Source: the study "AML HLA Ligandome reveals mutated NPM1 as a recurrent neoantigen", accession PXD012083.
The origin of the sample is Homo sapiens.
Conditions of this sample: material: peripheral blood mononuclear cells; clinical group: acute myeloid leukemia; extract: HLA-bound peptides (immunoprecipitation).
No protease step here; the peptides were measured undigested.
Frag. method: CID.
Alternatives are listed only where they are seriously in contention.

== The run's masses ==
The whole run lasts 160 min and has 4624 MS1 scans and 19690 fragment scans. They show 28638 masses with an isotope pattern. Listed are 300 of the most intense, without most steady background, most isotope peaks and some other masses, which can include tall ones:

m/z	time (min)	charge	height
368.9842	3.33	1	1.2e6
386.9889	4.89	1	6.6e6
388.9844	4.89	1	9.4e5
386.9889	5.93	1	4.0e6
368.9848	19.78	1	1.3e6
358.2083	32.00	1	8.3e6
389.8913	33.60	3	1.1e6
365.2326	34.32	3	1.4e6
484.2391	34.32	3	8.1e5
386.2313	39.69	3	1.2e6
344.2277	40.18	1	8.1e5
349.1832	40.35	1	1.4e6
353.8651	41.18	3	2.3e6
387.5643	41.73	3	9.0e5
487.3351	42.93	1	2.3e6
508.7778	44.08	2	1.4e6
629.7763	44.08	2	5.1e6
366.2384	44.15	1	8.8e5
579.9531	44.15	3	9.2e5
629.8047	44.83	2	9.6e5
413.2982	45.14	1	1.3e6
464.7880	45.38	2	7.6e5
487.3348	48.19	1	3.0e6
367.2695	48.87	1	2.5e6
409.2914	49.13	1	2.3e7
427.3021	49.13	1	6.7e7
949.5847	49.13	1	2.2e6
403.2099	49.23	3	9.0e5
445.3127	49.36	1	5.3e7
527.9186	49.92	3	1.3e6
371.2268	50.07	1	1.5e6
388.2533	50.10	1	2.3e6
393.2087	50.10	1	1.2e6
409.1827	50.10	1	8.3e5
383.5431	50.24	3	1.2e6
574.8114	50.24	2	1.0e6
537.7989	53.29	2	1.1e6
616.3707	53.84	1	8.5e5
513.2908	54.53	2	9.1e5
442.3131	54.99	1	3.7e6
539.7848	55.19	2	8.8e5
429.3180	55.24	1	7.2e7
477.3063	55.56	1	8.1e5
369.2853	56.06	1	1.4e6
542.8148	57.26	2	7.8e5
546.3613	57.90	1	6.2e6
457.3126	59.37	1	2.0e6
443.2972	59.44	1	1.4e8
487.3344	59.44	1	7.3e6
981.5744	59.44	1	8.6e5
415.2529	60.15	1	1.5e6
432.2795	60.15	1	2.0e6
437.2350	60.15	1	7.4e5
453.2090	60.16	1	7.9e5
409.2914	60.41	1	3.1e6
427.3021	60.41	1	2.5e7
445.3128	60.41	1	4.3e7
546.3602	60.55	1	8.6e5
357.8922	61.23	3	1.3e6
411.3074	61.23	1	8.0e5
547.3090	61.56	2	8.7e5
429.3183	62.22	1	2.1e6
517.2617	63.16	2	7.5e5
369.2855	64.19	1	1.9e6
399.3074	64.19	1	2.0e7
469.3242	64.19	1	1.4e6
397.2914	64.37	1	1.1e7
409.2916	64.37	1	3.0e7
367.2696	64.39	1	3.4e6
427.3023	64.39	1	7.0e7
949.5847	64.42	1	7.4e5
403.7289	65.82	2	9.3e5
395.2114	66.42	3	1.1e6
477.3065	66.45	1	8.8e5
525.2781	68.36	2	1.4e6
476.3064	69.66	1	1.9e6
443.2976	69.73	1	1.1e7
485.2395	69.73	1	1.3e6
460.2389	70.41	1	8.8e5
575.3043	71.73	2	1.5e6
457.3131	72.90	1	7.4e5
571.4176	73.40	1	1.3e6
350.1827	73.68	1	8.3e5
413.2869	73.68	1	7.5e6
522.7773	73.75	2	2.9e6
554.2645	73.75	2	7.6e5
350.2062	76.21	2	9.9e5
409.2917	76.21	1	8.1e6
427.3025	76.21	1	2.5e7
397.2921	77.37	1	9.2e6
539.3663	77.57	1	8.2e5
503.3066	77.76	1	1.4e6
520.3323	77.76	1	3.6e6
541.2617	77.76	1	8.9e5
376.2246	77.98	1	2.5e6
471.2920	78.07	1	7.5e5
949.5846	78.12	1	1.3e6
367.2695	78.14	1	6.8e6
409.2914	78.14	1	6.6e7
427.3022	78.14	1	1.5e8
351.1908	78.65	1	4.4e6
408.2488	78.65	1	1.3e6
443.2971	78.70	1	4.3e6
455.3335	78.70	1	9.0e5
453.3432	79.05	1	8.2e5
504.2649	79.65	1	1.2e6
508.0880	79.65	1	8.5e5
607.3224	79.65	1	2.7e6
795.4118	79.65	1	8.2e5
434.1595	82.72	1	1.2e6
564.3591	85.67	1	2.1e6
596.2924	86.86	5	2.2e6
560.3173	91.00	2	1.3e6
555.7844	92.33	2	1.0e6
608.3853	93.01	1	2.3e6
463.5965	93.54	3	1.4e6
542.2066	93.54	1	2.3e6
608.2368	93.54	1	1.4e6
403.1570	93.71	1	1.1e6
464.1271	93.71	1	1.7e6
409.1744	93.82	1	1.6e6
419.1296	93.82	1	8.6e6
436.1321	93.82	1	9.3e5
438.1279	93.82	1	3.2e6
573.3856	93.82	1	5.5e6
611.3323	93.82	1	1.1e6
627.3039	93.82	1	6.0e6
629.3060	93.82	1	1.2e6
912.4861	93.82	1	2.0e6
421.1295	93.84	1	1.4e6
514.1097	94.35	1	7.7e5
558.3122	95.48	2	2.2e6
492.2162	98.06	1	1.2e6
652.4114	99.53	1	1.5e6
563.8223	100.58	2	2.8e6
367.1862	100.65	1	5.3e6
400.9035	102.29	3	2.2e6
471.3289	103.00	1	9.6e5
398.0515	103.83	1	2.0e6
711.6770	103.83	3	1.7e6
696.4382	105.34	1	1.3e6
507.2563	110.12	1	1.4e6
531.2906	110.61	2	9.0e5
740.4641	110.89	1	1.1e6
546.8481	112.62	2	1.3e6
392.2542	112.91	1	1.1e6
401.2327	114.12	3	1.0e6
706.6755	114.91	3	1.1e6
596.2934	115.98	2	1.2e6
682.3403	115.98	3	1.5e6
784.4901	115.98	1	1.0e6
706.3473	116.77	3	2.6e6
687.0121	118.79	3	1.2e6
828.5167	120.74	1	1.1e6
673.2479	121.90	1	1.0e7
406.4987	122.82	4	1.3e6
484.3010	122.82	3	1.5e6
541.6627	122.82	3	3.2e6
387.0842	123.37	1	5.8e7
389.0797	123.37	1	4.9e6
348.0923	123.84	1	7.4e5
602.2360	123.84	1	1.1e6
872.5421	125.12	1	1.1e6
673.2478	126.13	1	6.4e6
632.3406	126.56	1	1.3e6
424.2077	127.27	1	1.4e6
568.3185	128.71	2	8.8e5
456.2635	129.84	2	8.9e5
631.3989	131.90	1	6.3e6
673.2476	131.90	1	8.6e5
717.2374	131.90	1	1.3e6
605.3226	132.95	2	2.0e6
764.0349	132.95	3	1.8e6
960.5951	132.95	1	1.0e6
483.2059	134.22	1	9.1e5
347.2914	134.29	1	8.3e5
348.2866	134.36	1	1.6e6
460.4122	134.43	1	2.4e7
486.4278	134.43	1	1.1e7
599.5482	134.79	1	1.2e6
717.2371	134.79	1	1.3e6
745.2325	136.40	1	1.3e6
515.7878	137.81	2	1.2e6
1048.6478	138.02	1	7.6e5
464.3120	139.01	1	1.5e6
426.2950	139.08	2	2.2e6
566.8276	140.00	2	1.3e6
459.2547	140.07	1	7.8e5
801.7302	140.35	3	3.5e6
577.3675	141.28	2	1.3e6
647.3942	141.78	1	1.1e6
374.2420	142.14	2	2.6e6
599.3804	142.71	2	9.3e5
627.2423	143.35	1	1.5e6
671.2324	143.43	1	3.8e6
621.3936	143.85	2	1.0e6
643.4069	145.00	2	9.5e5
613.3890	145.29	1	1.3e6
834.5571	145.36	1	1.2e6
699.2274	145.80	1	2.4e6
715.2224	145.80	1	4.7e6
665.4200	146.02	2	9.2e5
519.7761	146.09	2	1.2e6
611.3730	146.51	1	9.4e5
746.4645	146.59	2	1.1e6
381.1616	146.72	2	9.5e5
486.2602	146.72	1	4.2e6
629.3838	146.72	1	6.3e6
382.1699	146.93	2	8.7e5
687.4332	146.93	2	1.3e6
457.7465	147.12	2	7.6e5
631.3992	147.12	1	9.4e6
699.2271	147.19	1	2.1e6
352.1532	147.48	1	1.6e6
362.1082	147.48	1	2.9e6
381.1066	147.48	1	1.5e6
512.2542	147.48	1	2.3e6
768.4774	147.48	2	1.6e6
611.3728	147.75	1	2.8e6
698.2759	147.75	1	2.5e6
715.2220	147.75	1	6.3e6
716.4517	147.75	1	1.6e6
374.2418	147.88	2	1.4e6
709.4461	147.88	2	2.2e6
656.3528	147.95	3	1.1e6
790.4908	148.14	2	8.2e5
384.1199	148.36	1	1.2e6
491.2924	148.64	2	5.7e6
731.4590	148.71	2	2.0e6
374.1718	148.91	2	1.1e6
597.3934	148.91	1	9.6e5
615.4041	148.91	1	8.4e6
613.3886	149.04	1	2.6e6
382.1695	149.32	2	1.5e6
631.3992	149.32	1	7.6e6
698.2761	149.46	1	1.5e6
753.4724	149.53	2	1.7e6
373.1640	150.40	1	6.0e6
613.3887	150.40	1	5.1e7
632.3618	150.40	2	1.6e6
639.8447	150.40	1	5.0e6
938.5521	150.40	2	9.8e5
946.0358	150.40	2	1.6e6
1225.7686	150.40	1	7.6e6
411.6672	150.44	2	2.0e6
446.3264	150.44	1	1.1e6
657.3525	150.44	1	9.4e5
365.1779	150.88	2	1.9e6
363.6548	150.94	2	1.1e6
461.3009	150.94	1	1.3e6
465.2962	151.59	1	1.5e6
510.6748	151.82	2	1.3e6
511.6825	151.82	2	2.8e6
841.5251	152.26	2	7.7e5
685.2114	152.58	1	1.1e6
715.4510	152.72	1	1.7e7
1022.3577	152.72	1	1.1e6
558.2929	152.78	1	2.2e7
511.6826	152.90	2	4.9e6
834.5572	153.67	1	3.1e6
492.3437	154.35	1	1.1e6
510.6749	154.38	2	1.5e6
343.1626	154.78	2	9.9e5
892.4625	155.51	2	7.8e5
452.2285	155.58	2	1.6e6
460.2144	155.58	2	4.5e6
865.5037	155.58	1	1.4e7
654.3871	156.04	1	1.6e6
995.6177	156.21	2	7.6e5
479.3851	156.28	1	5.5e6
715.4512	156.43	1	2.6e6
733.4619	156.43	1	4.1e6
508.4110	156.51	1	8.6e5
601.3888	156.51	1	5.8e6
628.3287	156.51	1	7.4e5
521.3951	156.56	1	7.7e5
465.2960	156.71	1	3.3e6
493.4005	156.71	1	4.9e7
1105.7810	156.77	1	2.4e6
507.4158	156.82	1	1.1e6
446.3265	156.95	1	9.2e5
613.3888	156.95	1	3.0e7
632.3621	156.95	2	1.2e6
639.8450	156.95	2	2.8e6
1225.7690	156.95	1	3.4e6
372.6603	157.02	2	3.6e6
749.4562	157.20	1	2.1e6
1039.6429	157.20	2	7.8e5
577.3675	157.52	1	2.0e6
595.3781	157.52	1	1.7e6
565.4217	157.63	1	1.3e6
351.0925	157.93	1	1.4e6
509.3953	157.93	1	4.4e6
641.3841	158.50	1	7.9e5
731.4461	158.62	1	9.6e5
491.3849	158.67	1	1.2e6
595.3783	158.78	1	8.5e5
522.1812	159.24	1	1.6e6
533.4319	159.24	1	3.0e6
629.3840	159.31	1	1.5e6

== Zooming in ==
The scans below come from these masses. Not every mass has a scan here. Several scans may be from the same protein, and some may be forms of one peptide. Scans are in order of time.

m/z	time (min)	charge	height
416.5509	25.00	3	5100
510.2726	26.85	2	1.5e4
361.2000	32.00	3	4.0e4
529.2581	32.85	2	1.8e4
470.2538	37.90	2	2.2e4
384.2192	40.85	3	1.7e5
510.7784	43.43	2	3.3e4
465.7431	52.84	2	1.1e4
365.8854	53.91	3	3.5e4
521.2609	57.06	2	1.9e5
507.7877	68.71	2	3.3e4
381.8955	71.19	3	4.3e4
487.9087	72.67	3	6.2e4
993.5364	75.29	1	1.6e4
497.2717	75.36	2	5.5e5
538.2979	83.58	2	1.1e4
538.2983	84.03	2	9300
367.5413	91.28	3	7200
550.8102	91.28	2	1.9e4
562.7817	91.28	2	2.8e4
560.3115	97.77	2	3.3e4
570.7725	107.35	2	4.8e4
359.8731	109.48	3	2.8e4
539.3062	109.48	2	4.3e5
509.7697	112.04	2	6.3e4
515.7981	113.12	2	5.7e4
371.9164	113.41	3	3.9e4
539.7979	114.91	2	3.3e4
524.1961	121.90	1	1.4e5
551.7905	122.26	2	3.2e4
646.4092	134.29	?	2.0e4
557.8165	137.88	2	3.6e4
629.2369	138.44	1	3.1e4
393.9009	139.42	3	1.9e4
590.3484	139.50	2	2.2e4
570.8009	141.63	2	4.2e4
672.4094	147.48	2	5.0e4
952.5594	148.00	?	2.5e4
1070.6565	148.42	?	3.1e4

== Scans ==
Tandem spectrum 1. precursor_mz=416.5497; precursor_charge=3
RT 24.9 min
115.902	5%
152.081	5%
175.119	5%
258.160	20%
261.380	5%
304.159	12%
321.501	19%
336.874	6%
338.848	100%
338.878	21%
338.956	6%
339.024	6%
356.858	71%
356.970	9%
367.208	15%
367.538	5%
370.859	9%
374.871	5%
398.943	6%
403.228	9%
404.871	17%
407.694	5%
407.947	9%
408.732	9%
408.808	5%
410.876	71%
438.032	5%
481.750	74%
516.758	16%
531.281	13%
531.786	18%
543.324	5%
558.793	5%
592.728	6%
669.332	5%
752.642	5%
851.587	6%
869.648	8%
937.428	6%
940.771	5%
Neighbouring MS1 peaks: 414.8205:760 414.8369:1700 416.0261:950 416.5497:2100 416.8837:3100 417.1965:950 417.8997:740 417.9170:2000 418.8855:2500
Ion assignments:
mz,ion
175.119,y1
304.159,y2
403.228,y3
669.332,y5
481.750,y7 2+
321.501,y7 3+
531.281,y8 2+
258.160,a2
410.876,precursor-NH3 3+
Call: WVHRHEVER
Reliability: 99%
From: Cyclic AMP-dependent transcription factor ATF-6 alpha (ATF6, P18850)

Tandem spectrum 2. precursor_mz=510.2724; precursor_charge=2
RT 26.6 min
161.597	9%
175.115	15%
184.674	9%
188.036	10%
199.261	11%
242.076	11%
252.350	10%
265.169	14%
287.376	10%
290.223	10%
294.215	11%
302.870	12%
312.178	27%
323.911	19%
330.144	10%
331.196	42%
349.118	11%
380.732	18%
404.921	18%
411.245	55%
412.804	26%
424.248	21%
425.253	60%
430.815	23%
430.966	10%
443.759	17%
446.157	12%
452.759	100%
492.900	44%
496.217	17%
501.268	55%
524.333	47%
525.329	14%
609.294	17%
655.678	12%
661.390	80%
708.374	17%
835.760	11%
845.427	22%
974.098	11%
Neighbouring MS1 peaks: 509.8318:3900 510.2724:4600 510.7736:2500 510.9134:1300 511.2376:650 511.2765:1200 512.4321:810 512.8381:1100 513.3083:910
Ion assignments:
mz,ion
312.178,y2
411.245,y3
524.333,y4
661.390,y5
331.196,y5 2+
380.732,y6 2+
424.248,y7 2+
452.759,y8 2+
496.217,b5
609.294,b6
708.374,b7
845.427,b8
443.759,y8-H2O 2+
242.076,b3-H2O
501.268,precursor-H2O 2+
Call: DGSVHIVHR
Reliability: 99%
From: Mediator of RNA polymerase II transcription subunit 16 (MED16, Q9Y2X0)

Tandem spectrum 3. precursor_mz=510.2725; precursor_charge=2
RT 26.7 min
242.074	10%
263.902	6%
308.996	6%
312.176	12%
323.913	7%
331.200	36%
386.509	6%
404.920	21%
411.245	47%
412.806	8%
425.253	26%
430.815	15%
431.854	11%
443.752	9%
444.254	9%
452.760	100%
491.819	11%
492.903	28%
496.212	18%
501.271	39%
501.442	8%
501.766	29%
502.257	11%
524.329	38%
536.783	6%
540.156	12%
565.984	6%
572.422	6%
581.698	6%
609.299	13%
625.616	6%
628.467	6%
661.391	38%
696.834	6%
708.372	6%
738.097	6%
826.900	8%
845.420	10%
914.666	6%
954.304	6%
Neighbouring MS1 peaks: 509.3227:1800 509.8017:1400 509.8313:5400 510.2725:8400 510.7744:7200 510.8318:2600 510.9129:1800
Same precursor as scan 2 and at about the same time. Recurring here: that scan's b7, b8, y2, y3, y4, y5, y5 2+ and y8 2+.
Ion assignments:
mz,ion
312.176,y2
411.245,y3
524.329,y4
661.391,y5
331.200,y5 2+
452.760,y8 2+
496.212,b5
609.299,b6
708.372,b7
845.420,b8
443.752,y8-H2O 2+
444.254,y8-NH3 2+
242.074,b3-H2O
501.271,precursor-H2O 2+
501.766,precursor-NH3 2+
Call: DGSVHIVHR
Reliability: 99%
From: Mediator of RNA polymerase II transcription subunit 16 (MED16, Q9Y2X0)

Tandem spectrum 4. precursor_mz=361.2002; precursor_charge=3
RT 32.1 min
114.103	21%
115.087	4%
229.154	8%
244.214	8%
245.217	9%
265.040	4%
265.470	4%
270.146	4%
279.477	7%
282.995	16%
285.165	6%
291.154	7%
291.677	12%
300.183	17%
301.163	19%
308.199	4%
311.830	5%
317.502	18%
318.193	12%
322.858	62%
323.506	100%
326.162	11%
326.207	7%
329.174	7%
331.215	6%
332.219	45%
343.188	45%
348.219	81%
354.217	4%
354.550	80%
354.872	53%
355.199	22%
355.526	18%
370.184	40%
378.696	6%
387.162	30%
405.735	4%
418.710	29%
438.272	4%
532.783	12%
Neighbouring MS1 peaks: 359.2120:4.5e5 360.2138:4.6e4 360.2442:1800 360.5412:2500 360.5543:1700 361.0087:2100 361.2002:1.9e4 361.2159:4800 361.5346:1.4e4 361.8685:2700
Ion assignments:
mz,ion
229.154,y2
326.207,y3
348.219,y6 2+
405.735,y7 2+
322.858,y8 3+
387.162,b3
378.696,b6 2+
308.199,y3-H2O
370.184,b6-NH3 2+
418.710,b7-NH3 2+
355.199,precursor-H2O 3+
355.526,precursor-NH3 3+
Call: DRDRRGPPL
Reliability: 99%
From: Eukaryotic translation initiation factor 3 subunit A (EIF3A, Q14152)

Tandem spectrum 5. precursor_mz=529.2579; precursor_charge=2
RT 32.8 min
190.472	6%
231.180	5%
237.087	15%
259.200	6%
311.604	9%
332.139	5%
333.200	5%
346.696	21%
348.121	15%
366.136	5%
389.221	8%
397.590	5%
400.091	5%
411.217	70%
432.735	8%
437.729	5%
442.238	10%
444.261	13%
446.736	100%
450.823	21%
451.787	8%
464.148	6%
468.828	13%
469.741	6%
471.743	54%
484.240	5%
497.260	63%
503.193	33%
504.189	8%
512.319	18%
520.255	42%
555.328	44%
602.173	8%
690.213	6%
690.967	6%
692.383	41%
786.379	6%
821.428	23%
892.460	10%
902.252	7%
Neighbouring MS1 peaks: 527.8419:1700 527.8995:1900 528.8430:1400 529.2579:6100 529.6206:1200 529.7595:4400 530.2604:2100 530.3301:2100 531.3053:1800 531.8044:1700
Ion assignments:
mz,ion
237.087,y2
366.136,y3
503.193,y4
786.379,y7
471.743,y8 2+
442.238,b4
555.328,b5
692.383,b6
346.696,b6 2+
821.428,b7
411.217,b7 2+
892.460,b8
446.736,b8 2+
348.121,y3-H2O
437.729,b8-H2O 2+
497.260,precursor-CH4SO 2+
520.255,precursor-H2O 2+
Call: DRVAIHEAM[Oxidation]
Reliability: 99%
From: DNA replication licensing factor MCM5 (MCM5, P33992)

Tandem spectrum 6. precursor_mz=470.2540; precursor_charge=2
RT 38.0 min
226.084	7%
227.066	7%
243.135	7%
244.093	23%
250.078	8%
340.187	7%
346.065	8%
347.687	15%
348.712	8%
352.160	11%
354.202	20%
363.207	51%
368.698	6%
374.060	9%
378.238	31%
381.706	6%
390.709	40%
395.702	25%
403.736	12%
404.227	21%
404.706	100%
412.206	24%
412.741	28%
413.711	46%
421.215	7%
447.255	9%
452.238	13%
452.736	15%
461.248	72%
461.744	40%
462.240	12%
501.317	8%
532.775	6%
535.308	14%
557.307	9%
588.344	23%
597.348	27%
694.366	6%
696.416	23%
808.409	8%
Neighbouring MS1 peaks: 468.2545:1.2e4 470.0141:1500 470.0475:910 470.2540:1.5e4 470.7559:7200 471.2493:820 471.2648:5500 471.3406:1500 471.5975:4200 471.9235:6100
Ion assignments:
mz,ion
597.348,y5
696.416,y6
348.712,y6 2+
412.741,y7 2+
244.093,b2
808.409,b7
404.706,b7 2+
403.736,y7-H2O 2+
404.227,y7-NH3 2+
226.084,b2-H2O
227.066,b2-NH3
395.702,b7-H2O 2+
461.248,precursor-H2O 2+
461.744,precursor-NH3 2+
Call: DQVARTHL
Reliability: 99%
From: Sterol-4-alpha-carboxylate 3-dehydrogenase, decarboxylating (NSDHL, Q15738)

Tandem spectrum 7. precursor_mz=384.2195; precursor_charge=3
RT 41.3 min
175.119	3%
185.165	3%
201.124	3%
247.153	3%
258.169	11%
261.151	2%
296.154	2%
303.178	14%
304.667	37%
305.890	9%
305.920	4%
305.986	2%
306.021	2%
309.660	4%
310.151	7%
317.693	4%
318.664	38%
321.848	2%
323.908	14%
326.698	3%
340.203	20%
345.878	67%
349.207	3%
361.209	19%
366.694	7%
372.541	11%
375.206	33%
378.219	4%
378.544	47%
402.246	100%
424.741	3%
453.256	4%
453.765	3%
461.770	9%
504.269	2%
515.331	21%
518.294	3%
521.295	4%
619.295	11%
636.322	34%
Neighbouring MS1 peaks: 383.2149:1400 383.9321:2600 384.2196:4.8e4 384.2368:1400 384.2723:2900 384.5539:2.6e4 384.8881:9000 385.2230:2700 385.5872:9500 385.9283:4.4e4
Ion assignments:
mz,ion
175.119,y1
303.178,y2
402.246,y3
515.331,y4
258.169,y4 2+
326.698,y5 2+
461.770,y7 2+
345.878,y8 3+
636.322,b5
318.664,b5 2+
375.206,b6 2+
424.741,b7 2+
453.256,y7-NH3 2+
619.295,b5-NH3
309.660,b5-H2O 2+
310.151,b5-NH3 2+
366.694,b6-NH3 2+
201.124,a2
378.219,precursor-H2O 3+
378.544,precursor-NH3 3+
521.295,internal-IRNH
Call: DIRNHIVQR
Reliability: 99%
From: Zinc finger protein 669 (ZNF669, Q96BR6)

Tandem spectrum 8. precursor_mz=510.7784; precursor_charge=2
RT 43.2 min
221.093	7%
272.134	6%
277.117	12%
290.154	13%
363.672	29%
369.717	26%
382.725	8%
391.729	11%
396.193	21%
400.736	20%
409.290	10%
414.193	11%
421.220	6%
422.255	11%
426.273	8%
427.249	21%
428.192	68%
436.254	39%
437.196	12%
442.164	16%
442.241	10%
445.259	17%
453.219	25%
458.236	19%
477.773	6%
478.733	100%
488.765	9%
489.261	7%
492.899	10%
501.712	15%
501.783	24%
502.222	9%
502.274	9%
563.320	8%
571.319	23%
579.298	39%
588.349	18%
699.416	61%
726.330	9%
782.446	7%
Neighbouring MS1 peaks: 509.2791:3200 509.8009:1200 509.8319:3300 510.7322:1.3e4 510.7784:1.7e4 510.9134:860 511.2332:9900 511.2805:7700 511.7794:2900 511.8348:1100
Ion assignments:
mz,ion
221.093,y2
563.320,y5
458.236,b4
571.319,b5
699.416,b6
400.736,b7 2+
436.254,b8 2+
782.446,b7-H2O
391.729,b7-H2O 2+
427.249,b8-H2O 2+
501.783,precursor-H2O 2+
502.274,precursor-NH3 2+
Call: TRAELKTAM
Reliability: 99%
From: Moesin (MSN, P26038)

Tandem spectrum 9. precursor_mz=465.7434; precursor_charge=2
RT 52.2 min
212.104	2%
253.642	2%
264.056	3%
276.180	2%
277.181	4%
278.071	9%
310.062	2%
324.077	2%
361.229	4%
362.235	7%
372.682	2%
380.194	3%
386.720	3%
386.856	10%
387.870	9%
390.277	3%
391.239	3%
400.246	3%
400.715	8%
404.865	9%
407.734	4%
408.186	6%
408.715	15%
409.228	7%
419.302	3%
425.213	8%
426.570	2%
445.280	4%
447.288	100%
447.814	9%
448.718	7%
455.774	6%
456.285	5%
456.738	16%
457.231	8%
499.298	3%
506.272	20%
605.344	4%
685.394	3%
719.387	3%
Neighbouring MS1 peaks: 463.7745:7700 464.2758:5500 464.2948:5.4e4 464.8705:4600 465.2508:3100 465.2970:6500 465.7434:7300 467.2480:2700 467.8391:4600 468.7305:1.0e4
Ion assignments:
mz,ion
506.272,y4
253.642,y4 2+
605.344,y5
719.387,y6
408.715,y7 2+
212.104,b2
425.213,b4
408.186,b4-NH3
456.738,precursor-H2O 2+
457.231,precursor-NH3 2+
Call: NPNVPAYR
Reliability: 95%
From: 2-(3-amino-3-carboxypropyl)histidine synthase subunit 1 (DPH1, Q9BZG8)

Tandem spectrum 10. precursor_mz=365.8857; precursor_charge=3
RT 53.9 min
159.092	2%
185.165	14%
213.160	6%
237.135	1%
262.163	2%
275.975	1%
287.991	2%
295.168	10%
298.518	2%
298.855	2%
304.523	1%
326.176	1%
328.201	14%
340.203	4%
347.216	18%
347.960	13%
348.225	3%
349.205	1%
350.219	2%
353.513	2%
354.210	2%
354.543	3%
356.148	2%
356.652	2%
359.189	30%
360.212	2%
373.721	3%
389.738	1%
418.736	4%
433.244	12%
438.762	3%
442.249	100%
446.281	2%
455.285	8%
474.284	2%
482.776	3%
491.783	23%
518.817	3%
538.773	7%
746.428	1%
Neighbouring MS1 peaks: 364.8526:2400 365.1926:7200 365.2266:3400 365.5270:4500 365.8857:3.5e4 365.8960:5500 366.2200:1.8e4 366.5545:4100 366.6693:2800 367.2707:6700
Ion assignments:
mz,ion
746.428,y6
373.721,y6 2+
442.249,y7 2+
295.168,y7 3+
491.783,y8 2+
213.160,b2
350.219,b3
446.281,b8 2+
433.244,y7-H2O 2+
482.776,y8-H2O 2+
185.165,a2
360.212,precursor-NH3 3+
237.135,internal-VH
159.092,imm. W
Call: IVHSVRAKW
Reliability: 99%
From: Lysine-specific demethylase 3A (KDM3A, Q9Y4C1)

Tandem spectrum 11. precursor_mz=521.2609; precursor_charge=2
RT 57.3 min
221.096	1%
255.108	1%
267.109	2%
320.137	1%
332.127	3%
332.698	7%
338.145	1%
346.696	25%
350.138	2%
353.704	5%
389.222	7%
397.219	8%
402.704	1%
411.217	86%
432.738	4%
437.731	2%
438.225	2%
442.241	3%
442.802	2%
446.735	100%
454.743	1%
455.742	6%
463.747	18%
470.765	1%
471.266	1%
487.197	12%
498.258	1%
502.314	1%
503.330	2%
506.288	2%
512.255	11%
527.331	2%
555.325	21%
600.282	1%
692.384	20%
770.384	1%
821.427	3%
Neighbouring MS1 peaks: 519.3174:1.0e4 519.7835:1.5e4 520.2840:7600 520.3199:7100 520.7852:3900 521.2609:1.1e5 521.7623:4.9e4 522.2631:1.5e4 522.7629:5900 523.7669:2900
Against scan 5, this peptide measures about 15.99 Da lighter. Recurring here: that scan's b4, b5, b6, b6 2+, b7, b7 2+ and b8 2+. Shifted by that mass, divided by the ion's charge: that scan's y2 to 221.096, y3 to 350.138, y4 to 487.197, y7 to 770.384, y8 2+ to 463.747.
Ion assignments:
mz,ion
221.096,y2
350.138,y3
487.197,y4
600.282,y5
770.384,y7
463.747,y8 2+
442.241,b4
555.325,b5
692.384,b6
346.696,b6 2+
821.427,b7
411.217,b7 2+
446.735,b8 2+
332.127,y3-H2O
454.743,y8-H2O 2+
255.108,b2-NH3
402.704,b7-NH3 2+
437.731,b8-H2O 2+
438.225,b8-NH3 2+
527.331,a5
512.255,precursor-H2O 2+
267.109,internal-HE
320.137,internal-HEA-H2O
338.145,internal-HEA
Call: DRVAIHEAM
Reliability: 99%
From: DNA replication licensing factor MCM5 (MCM5, P33992)

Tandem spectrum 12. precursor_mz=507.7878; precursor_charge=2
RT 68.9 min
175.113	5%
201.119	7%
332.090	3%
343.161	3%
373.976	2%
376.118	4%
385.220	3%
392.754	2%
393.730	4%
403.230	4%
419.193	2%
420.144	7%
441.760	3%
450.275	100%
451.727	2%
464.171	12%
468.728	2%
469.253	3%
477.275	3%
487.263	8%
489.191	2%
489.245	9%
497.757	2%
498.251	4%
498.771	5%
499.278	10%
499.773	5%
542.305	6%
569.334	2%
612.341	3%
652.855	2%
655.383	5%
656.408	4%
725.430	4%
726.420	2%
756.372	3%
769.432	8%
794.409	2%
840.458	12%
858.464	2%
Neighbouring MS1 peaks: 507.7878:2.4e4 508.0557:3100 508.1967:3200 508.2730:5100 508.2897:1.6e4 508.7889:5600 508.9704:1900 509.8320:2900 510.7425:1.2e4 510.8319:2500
Ion assignments:
mz,ion
403.230,y3
393.730,y6 2+
450.275,y7 2+
343.161,b3
612.341,b5
840.458,b7
385.220,y3-H2O
542.305,y4-NH3
655.383,y5-NH3
769.432,y6-NH3
441.760,y7-NH3 2+
499.278,precursor-NH3 2+
Call: DLNIRVER
Reliability: 99%
From: UBX domain-containing protein 4 (UBXN4, Q92575)

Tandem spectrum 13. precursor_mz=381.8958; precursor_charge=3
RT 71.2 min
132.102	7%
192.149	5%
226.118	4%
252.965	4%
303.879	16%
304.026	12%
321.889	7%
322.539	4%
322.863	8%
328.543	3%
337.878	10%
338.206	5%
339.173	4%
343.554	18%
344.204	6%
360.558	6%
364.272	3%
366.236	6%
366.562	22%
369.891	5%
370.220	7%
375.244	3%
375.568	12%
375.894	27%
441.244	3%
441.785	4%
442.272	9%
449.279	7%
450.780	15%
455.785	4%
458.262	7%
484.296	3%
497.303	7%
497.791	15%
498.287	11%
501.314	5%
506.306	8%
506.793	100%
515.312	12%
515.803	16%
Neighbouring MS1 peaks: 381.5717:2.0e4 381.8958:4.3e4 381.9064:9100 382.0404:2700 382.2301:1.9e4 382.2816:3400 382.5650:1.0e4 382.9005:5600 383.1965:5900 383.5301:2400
Ion assignments:
mz,ion
132.102,y1
515.803,y9 2+
344.204,y9 3+
449.279,b8 2+
506.793,b9 2+
442.272,y8-H2O 2+
497.791,b9-H2O 2+
498.287,b9-NH3 2+
375.894,precursor-H2O 3+
Call: LERSIGLKDL
Reliability: 50%
From: TNF receptor-associated factor 2 (TRAF2, Q12933), if the peptide is right

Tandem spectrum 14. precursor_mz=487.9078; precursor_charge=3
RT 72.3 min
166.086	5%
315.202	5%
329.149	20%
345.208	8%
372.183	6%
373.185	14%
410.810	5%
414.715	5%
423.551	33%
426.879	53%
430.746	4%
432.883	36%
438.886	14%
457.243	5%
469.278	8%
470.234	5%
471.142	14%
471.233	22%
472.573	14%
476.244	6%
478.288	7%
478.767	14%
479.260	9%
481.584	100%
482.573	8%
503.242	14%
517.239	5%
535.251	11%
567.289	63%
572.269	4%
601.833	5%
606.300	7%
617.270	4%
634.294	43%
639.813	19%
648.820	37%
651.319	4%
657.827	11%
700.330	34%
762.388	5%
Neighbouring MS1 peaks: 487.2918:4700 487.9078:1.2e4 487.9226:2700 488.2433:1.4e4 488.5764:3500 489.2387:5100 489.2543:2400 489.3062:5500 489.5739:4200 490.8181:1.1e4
Ion assignments:
mz,ion
166.086,y1
329.149,y2
457.243,y3
372.183,y6 2+
657.827,y10 2+
438.886,y10 3+
503.242,b8 2+
567.289,b9 2+
648.820,b10 2+
639.813,b10-H2O 2+
Call: FHRFMQSAKYF
Reliability: 90%
From: Procollagen-lysine,2-oxoglutarate 5-dioxygenase 2 (PLOD2, O00469)

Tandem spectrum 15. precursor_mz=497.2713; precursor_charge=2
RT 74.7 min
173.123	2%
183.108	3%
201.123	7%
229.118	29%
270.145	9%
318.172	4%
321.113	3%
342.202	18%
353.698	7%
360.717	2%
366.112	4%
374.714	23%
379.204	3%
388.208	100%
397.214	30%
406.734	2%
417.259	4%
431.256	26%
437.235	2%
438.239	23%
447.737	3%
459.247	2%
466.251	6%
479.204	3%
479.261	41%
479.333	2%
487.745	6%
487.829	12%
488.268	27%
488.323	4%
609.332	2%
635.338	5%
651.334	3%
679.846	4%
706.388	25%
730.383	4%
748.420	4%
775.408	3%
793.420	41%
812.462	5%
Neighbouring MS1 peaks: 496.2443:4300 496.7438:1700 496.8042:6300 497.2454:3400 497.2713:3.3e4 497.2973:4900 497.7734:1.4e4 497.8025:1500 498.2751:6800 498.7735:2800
Ion assignments:
mz,ion
609.332,y5
706.388,y6
353.698,y6 2+
793.420,y7
397.214,y7 2+
447.737,y8 2+
201.123,b2
812.462,b8
406.734,b8 2+
775.408,y7-H2O
388.208,y7-H2O 2+
270.145,b3-H2O
488.268,precursor-H2O 2+
Call: VTSPIRASY
Reliability: 99%
From: Microfibril-associated glycoprotein 3 (MFAP3, P55082)

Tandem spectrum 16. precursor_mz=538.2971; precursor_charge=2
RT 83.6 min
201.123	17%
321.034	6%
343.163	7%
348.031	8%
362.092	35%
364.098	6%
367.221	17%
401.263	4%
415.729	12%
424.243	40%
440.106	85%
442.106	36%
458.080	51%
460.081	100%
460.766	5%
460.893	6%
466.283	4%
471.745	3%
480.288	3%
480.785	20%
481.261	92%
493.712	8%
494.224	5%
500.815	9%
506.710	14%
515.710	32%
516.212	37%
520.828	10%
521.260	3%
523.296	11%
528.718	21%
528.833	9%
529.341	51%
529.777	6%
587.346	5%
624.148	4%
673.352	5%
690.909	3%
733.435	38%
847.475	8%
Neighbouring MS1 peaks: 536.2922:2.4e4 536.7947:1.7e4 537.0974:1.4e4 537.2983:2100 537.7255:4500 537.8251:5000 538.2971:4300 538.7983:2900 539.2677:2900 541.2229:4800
Ion assignments:
mz,ion
466.283,y3
523.296,y4
733.435,y6
367.221,y6 2+
847.475,y7
424.243,y7 2+
480.785,y8 2+
343.163,b3
415.729,y7-NH3 2+
201.123,a2
529.777,precursor-NH3 2+
Call: DINPLGKYR
Reliability: 99%
From: Inositol 1,4,5-trisphosphate-gated calcium channel ITPR2 (ITPR2, Q14571)

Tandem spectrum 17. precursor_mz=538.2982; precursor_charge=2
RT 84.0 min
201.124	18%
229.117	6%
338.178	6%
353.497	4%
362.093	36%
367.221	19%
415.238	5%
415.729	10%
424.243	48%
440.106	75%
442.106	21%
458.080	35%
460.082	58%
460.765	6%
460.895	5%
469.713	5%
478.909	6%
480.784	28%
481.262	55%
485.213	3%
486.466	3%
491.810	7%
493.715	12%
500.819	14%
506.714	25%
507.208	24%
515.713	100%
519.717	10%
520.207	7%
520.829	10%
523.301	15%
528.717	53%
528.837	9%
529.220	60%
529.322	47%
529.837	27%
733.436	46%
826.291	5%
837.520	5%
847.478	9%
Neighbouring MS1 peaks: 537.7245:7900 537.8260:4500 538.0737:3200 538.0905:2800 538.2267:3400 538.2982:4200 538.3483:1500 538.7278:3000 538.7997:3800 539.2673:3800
Same precursor as scan 16 and at about the same time. The peaks in common include scan 16's y4, y6, y6 2+, y7, y7 2+ and y8 2+.
Ion assignments:
mz,ion
338.178,y2
523.301,y4
733.436,y6
367.221,y6 2+
847.478,y7
424.243,y7 2+
480.784,y8 2+
229.117,b2
415.729,y7-NH3 2+
201.124,a2
Call: DINPLGKYR
Reliability: 99%
From: Inositol 1,4,5-trisphosphate-gated calcium channel ITPR2 (ITPR2, Q14571)

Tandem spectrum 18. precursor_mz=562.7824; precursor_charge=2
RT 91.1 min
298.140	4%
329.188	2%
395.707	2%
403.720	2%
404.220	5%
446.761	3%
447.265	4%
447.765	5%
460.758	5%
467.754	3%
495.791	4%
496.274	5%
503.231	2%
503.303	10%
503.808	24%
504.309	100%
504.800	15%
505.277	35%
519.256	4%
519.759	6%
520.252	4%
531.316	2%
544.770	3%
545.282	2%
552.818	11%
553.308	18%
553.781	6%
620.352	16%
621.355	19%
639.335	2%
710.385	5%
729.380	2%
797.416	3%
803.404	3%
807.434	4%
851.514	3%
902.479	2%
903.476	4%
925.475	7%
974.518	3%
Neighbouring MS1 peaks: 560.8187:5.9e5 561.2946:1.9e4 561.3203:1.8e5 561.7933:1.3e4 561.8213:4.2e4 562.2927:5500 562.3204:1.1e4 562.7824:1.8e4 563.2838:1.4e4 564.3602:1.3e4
Ion assignments:
mz,ion
710.385,b6-H2O
797.416,b7-H2O
925.475,b8-H2O
553.781,precursor-H2O 2+
Call: EELSRLSQY
Reliability: 60%
From: Arf-GAP with coiled-coil, ANK repeat and PH domain-containing protein 1 (ACAP1, Q15027), if the peptide is right

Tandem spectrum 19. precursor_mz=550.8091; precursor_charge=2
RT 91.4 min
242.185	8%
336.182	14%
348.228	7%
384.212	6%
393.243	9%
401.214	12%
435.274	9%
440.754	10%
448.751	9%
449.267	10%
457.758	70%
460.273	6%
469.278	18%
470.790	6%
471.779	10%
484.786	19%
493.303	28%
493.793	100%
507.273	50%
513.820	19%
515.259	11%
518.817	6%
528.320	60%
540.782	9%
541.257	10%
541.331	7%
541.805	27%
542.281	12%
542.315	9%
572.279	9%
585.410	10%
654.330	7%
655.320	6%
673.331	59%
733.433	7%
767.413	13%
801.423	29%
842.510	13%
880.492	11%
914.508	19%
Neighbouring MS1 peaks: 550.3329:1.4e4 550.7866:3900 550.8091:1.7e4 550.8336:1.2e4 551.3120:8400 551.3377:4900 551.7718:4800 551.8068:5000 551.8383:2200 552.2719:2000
Ion assignments:
mz,ion
572.279,y4
673.331,y5
801.423,y6
401.214,y6 2+
914.508,y7
457.758,y7 2+
460.273,b8 2+
655.320,y5-H2O
448.751,y7-H2O 2+
541.805,precursor-H2O 2+
Call: SVLKTRFSY
Reliability: 99%
From: Cyclin-C (CCNC, P24863)

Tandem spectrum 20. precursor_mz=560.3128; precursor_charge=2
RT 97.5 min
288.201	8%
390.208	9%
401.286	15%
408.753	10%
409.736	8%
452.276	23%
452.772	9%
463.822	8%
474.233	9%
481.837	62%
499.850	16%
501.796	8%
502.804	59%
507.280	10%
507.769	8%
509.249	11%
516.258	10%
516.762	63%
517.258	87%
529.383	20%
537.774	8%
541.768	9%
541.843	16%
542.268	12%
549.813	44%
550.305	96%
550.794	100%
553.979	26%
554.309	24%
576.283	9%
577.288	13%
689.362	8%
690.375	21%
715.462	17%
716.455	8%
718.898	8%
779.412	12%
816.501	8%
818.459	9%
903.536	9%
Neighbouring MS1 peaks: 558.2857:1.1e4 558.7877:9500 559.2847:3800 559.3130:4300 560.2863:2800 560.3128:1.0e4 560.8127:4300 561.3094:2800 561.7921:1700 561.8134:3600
Ion assignments:
mz,ion
288.201,y2
401.286,y3
529.383,y4
715.462,y5
816.501,y6
408.753,y6 2+
903.536,y7
452.276,y7 2+
502.804,y8 2+
Call: DTSTWKILR
Reliability: 99%
From: Ubiquitin-protein ligase E3B (UBE3B, Q7Z3V4)

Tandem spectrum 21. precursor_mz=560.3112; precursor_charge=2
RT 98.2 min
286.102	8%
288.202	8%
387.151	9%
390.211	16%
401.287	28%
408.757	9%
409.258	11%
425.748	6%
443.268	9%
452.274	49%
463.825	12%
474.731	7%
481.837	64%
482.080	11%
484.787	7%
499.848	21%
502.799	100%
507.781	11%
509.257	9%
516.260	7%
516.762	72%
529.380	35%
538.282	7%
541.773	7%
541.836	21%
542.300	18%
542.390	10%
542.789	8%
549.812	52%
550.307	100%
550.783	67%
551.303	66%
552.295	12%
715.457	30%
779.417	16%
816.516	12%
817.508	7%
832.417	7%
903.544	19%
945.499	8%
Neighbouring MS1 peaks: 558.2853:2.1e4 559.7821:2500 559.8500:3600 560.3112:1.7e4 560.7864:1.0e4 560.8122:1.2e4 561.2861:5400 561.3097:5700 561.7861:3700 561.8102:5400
Same precursor as scan 20. Shared peaks include that scan's y3, y4, y5, y6, y6 2+, y7, y7 2+ and y8 2+.
Ion assignments:
mz,ion
288.202,y2
401.287,y3
529.380,y4
715.457,y5
816.516,y6
408.757,y6 2+
903.544,y7
452.274,y7 2+
502.799,y8 2+
832.417,b7
945.499,b8
443.268,y7-H2O 2+
286.102,b3-H2O
387.151,b4-H2O
551.303,precursor-H2O 2+
Call: DTSTWKILR
Reliability: 99%
From: Ubiquitin-protein ligase E3B (UBE3B, Q7Z3V4)

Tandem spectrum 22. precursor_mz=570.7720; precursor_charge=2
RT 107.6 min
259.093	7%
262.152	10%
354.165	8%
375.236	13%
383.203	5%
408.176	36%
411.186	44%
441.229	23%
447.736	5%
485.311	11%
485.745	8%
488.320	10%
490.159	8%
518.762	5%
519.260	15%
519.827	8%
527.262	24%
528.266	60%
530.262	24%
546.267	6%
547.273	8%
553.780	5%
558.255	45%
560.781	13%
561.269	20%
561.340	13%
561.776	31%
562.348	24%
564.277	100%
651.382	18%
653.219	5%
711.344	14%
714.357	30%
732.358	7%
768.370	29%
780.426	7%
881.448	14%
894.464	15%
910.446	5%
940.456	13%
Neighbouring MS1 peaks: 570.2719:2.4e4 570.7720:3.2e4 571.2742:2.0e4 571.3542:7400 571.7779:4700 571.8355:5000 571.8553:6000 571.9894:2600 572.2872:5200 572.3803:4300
Ion assignments:
mz,ion
262.152,y2
375.236,y3
488.320,y4
651.382,y5
780.426,y6
894.464,y7
447.736,y7 2+
490.159,b4
653.219,b5
Call: DMNEYLLSR
Reliability: 99%
From: Serine/threonine-protein kinase PDIK1L (PDIK1L, Q8N165)
Likely interfering peptide: EELGFRPEY [z=2] - b2 259.093, y3 408.176, y4 564.277, y5 711.344, y6 768.370, y7 881.448

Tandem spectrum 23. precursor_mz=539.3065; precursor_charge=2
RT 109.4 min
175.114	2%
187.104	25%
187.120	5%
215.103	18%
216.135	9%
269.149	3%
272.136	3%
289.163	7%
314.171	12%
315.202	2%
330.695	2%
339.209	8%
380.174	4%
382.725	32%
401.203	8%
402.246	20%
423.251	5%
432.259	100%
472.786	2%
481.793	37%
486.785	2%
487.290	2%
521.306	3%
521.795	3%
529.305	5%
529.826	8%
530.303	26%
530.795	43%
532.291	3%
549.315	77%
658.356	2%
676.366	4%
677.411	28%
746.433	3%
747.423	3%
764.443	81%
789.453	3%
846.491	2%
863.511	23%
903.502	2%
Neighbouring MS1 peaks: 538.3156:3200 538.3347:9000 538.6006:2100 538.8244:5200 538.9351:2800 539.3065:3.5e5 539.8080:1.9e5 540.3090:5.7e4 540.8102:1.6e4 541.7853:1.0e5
Ion assignments:
mz,ion
289.163,y2
402.246,y3
549.315,y4
677.411,y5
339.209,y5 2+
764.443,y6
382.725,y6 2+
863.511,y7
432.259,y7 2+
481.793,y8 2+
215.103,b2
314.171,b3
401.203,b4
676.366,b6
789.453,b7
903.502,b8
272.136,y2-NH3
532.291,y4-NH3
330.695,y5-NH3 2+
746.433,y6-H2O
846.491,y7-NH3
423.251,y7-H2O 2+
472.786,y8-H2O 2+
658.356,b6-H2O
530.303,precursor-H2O 2+
530.795,precursor-NH3 2+
216.135,internal-SK
315.202,internal-VSK
Call: DVVSKFLNR
Reliability: 99%
From: Serine/threonine-protein phosphatase PP1-beta catalytic subunit (PPP1CB, P62140)

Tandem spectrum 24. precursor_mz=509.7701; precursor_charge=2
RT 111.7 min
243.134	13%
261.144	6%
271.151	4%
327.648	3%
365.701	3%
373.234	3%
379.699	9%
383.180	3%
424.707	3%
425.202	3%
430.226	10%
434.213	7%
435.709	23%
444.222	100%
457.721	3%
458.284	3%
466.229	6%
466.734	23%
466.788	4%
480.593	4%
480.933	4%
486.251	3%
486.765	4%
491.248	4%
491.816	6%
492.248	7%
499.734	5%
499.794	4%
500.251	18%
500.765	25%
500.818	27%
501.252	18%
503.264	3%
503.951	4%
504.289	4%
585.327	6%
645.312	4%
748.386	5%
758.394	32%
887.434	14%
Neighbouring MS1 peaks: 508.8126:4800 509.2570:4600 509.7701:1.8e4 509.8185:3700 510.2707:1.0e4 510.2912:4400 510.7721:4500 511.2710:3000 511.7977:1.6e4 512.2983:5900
Ion assignments:
mz,ion
261.144,y2
585.327,y5
748.386,y6
271.151,b2
434.213,b3
645.312,b5
758.394,b6
379.699,b6 2+
887.434,b7
444.222,b7 2+
243.134,y2-H2O
435.709,b7-NH3 2+
500.765,precursor-H2O 2+
501.252,precursor-NH3 2+
Call: NRYPNIEL
Reliability: 99%
From: U5 small nuclear ribonucleoprotein 200 kDa helicase (SNRNP200, O75643)

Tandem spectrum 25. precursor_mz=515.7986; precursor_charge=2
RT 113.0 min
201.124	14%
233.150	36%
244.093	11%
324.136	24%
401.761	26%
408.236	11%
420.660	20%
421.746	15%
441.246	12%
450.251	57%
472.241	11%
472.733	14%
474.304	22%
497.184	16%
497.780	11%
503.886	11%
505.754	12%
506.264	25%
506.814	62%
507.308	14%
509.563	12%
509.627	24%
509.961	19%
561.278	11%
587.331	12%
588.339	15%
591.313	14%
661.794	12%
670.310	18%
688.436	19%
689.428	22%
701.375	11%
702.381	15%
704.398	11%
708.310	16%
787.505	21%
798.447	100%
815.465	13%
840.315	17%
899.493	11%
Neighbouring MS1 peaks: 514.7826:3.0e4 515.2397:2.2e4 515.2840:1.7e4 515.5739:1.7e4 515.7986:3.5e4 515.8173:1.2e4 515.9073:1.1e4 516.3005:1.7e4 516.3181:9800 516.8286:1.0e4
Ion assignments:
mz,ion
233.150,y2
688.436,y6
787.505,y7
244.093,b2
798.447,b7
899.493,b8
450.251,b8 2+
441.246,b8-H2O 2+
Call: DQVSRLVTI
Reliability: 99%
From: UDP-glucose 6-dehydrogenase (UGDH, O60701)

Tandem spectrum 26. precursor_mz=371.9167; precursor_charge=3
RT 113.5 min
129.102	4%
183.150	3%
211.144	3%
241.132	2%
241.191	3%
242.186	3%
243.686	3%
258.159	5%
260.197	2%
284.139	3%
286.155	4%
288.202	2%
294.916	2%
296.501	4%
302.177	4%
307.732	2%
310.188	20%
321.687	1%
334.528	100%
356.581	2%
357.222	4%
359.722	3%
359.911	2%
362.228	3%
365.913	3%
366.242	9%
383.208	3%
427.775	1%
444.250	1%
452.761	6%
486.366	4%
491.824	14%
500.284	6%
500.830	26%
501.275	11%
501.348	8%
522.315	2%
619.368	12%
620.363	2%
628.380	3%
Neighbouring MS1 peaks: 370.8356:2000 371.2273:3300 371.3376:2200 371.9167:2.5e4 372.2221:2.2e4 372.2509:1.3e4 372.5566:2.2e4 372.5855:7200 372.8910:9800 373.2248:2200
Ion assignments:
mz,ion
260.197,y2
486.366,y4
243.686,y4 2+
307.732,y5 2+
258.159,b2
500.284,b4
628.380,b5
427.775,b7 2+
491.824,b8 2+
242.186,y2-H2O
241.132,b2-NH3
362.228,b6-H2O 2+
365.913,precursor-H2O 3+
366.242,precursor-NH3 3+
Call: TRLEKLLKL
Reliability: 99%
From: Arf-GAP with coiled-coil, ANK repeat and PH domain-containing protein 1 (ACAP1, Q15027)

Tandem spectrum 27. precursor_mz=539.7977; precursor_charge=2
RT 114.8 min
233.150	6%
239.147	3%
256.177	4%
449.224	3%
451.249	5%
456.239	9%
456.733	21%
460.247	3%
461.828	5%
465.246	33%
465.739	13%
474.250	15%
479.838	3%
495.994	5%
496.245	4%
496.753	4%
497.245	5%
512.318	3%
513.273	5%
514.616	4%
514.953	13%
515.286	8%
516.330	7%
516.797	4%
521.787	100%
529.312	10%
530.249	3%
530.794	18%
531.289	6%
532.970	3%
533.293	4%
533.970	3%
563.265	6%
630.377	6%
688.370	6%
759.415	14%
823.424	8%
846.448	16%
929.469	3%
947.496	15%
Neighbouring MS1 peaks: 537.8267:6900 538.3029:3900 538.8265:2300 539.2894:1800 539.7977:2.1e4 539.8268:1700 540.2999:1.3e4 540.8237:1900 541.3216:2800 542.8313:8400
Ion assignments:
mz,ion
233.150,y2
449.224,y4
563.265,y5
823.424,y7
256.177,b2
516.330,b4
630.377,b5
759.415,b6
846.448,b7
947.496,b8
474.250,b8 2+
239.147,b2-NH3
465.246,b8-H2O 2+
465.739,b8-NH3 2+
530.794,precursor-H2O 2+
531.289,precursor-NH3 2+
Call: VRFLNESTL
Reliability: 99%
From: Zinc finger protein 654 (ZNF654, Q8IZM8)

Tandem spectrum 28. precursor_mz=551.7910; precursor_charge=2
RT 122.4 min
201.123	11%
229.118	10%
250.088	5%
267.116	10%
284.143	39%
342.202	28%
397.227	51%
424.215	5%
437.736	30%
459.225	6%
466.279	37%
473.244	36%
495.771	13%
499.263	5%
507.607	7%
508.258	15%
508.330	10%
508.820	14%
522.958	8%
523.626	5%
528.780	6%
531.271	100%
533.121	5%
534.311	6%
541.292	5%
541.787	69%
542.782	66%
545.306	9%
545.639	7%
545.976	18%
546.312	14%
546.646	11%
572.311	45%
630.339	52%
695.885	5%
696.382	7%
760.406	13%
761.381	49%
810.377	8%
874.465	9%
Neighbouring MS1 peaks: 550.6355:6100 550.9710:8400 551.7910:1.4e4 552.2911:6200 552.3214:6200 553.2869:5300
Ion assignments:
mz,ion
531.271,y4
630.339,y5
761.381,y6
874.465,y7
437.736,y7 2+
229.118,b2
342.202,b3
473.244,b4
572.311,b5
201.123,a2
542.782,precursor-H2O 2+
Call: DLLMVPMQR
Reliability: 99%
From: Proto-oncogene vav (VAV1, P15498)

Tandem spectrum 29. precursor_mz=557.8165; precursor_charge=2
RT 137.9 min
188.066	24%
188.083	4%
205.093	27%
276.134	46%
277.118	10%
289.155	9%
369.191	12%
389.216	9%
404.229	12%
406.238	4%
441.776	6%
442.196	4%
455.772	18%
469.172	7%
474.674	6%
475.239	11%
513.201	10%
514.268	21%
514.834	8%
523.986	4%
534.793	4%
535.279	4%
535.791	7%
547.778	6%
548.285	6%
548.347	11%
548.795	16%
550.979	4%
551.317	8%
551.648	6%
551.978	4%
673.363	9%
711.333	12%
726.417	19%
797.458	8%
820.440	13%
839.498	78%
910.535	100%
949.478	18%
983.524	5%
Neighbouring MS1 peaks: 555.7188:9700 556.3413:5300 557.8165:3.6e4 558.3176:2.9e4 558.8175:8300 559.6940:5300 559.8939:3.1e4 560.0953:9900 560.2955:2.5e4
Ion assignments:
mz,ion
205.093,y1
276.134,y2
389.216,y3
726.417,b6
839.498,b7
910.535,b8
455.772,b8 2+
Call: VLRDEIIAW
Reliability: 90%
From: Transformation/transcription domain-associated protein (TRRAP, Q9Y4A5)
Likely interfering peptide: KQFPTAFEF [z=2] - b3 404.229, y3 442.196, b6 673.363, y6 711.333, b7 820.440, b8 949.478

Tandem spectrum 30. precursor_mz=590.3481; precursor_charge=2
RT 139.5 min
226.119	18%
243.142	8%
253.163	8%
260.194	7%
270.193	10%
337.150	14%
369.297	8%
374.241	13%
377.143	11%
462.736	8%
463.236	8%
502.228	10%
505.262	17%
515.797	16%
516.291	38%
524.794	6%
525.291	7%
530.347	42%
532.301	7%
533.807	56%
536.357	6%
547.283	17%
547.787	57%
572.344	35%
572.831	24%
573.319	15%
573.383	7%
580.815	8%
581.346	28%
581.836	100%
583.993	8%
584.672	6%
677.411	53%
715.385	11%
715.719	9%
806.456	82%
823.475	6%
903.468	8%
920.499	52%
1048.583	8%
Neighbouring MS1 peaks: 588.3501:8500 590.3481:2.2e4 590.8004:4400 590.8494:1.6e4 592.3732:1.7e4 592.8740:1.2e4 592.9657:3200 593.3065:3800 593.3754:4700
Ion assignments:
mz,ion
260.194,y2
374.241,y3
533.807,y8 2+
270.193,b2
530.347,b4
677.411,b5
806.456,b6
920.499,b7
1048.583,b8
524.794,b8 2+
243.142,y4-H2O 2+
525.291,y8-NH3 2+
253.163,b2-NH3
903.468,b7-NH3
515.797,b8-H2O 2+
516.291,b8-NH3 2+
581.346,precursor-H2O 2+
581.836,precursor-NH3 2+
Call: LRFLFENKL
Reliability: 99%
From: Cell division cycle protein 16 homolog (CDC16, Q13042)

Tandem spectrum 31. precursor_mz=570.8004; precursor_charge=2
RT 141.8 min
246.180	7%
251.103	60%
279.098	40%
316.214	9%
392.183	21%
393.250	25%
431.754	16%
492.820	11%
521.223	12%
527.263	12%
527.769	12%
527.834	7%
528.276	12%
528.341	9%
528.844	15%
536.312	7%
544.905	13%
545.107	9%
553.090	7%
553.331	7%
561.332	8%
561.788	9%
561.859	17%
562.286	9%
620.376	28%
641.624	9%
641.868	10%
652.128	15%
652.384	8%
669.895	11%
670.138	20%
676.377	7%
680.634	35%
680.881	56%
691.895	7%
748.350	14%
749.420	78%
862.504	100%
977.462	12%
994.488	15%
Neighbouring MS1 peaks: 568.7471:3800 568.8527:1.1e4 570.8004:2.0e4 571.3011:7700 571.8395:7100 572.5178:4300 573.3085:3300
Ion assignments:
mz,ion
246.180,y2
393.250,y3
620.376,y5
749.420,y6
862.504,y7
431.754,y7 2+
279.098,b2
392.183,b3
521.223,b4
748.350,b6
994.488,b8
977.462,b8-NH3
251.103,a2
561.788,precursor-H2O 2+
562.286,precursor-NH3 2+
Call: DYLENIFVK
Reliability: 99%
From: Transformation/transcription domain-associated protein (TRRAP, Q9Y4A5)

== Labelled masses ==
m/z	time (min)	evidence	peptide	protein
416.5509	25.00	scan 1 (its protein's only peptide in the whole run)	WVHRHEVER	ATF6 (rests on one peptide)
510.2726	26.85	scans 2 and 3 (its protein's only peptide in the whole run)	DGSVHIVHR	MED16 (rests on one peptide)
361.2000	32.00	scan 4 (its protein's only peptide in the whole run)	DRDRRGPPL	EIF3A (rests on one peptide)
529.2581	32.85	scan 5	DRVAIHEAM[Oxidation]	MCM5
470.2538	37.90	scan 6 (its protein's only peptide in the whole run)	DQVARTHL	NSDHL (rests on one peptide)
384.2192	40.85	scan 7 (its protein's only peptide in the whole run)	DIRNHIVQR	ZNF669 (rests on one peptide)
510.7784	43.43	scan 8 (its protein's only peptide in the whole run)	TRAELKTAM	MSN (rests on one peptide)
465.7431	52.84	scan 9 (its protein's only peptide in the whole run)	NPNVPAYR	DPH1 (rests on one peptide)
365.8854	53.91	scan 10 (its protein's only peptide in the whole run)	IVHSVRAKW	KDM3A (rests on one peptide)
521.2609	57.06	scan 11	DRVAIHEAM	MCM5
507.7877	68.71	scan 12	DLNIRVER	UBXN4
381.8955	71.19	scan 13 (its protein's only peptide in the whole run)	LERSIGLKDL (uncertain)	TRAF2, if the peptide is right (rests on one peptide)
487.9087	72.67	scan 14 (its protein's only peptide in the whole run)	FHRFMQSAKYF	PLOD2 (rests on one peptide)
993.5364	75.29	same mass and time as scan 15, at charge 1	VTSPIRASY	MFAP3
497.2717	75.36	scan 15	VTSPIRASY	MFAP3
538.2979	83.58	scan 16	DINPLGKYR	ITPR2
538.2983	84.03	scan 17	DINPLGKYR	ITPR2
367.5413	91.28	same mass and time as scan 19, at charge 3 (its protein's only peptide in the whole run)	SVLKTRFSY	CCNC (rests on one peptide)
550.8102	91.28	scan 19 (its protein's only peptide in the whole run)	SVLKTRFSY	CCNC (rests on one peptide)
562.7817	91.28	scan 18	EELSRLSQY (uncertain)	ACAP1, if the peptide is right
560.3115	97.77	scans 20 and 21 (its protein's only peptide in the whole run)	DTSTWKILR	UBE3B (rests on one peptide)
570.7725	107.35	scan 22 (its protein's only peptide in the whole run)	DMNEYLLSR	PDIK1L (rests on one peptide)
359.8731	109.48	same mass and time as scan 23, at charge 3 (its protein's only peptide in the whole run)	DVVSKFLNR	PPP1CB (rests on one peptide)
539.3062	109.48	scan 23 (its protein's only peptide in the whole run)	DVVSKFLNR	PPP1CB (rests on one peptide)
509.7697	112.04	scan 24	NRYPNIEL	SNRNP200
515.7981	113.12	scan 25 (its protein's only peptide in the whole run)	DQVSRLVTI	UGDH (rests on one peptide)
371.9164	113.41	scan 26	TRLEKLLKL	ACAP1
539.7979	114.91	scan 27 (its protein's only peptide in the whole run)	VRFLNESTL	ZNF654 (rests on one peptide)
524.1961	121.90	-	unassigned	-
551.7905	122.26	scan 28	DLLMVPMQR	VAV1
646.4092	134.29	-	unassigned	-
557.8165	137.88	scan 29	VLRDEIIAW	TRRAP
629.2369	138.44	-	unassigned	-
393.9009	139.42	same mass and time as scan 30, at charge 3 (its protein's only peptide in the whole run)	LRFLFENKL	CDC16 (rests on one peptide)
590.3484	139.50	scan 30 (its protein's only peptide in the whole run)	LRFLFENKL	CDC16 (rests on one peptide)
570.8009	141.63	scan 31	DYLENIFVK	TRRAP
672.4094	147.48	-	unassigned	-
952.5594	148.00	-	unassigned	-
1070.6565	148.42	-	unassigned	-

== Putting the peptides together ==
- Scans 29 and 31: 2 peptides of Transformation/transcription domain-associated protein (TRRAP, Q9Y4A5). These scans cover residues 3161-3169 and 3773-3781 of its 3859 residues.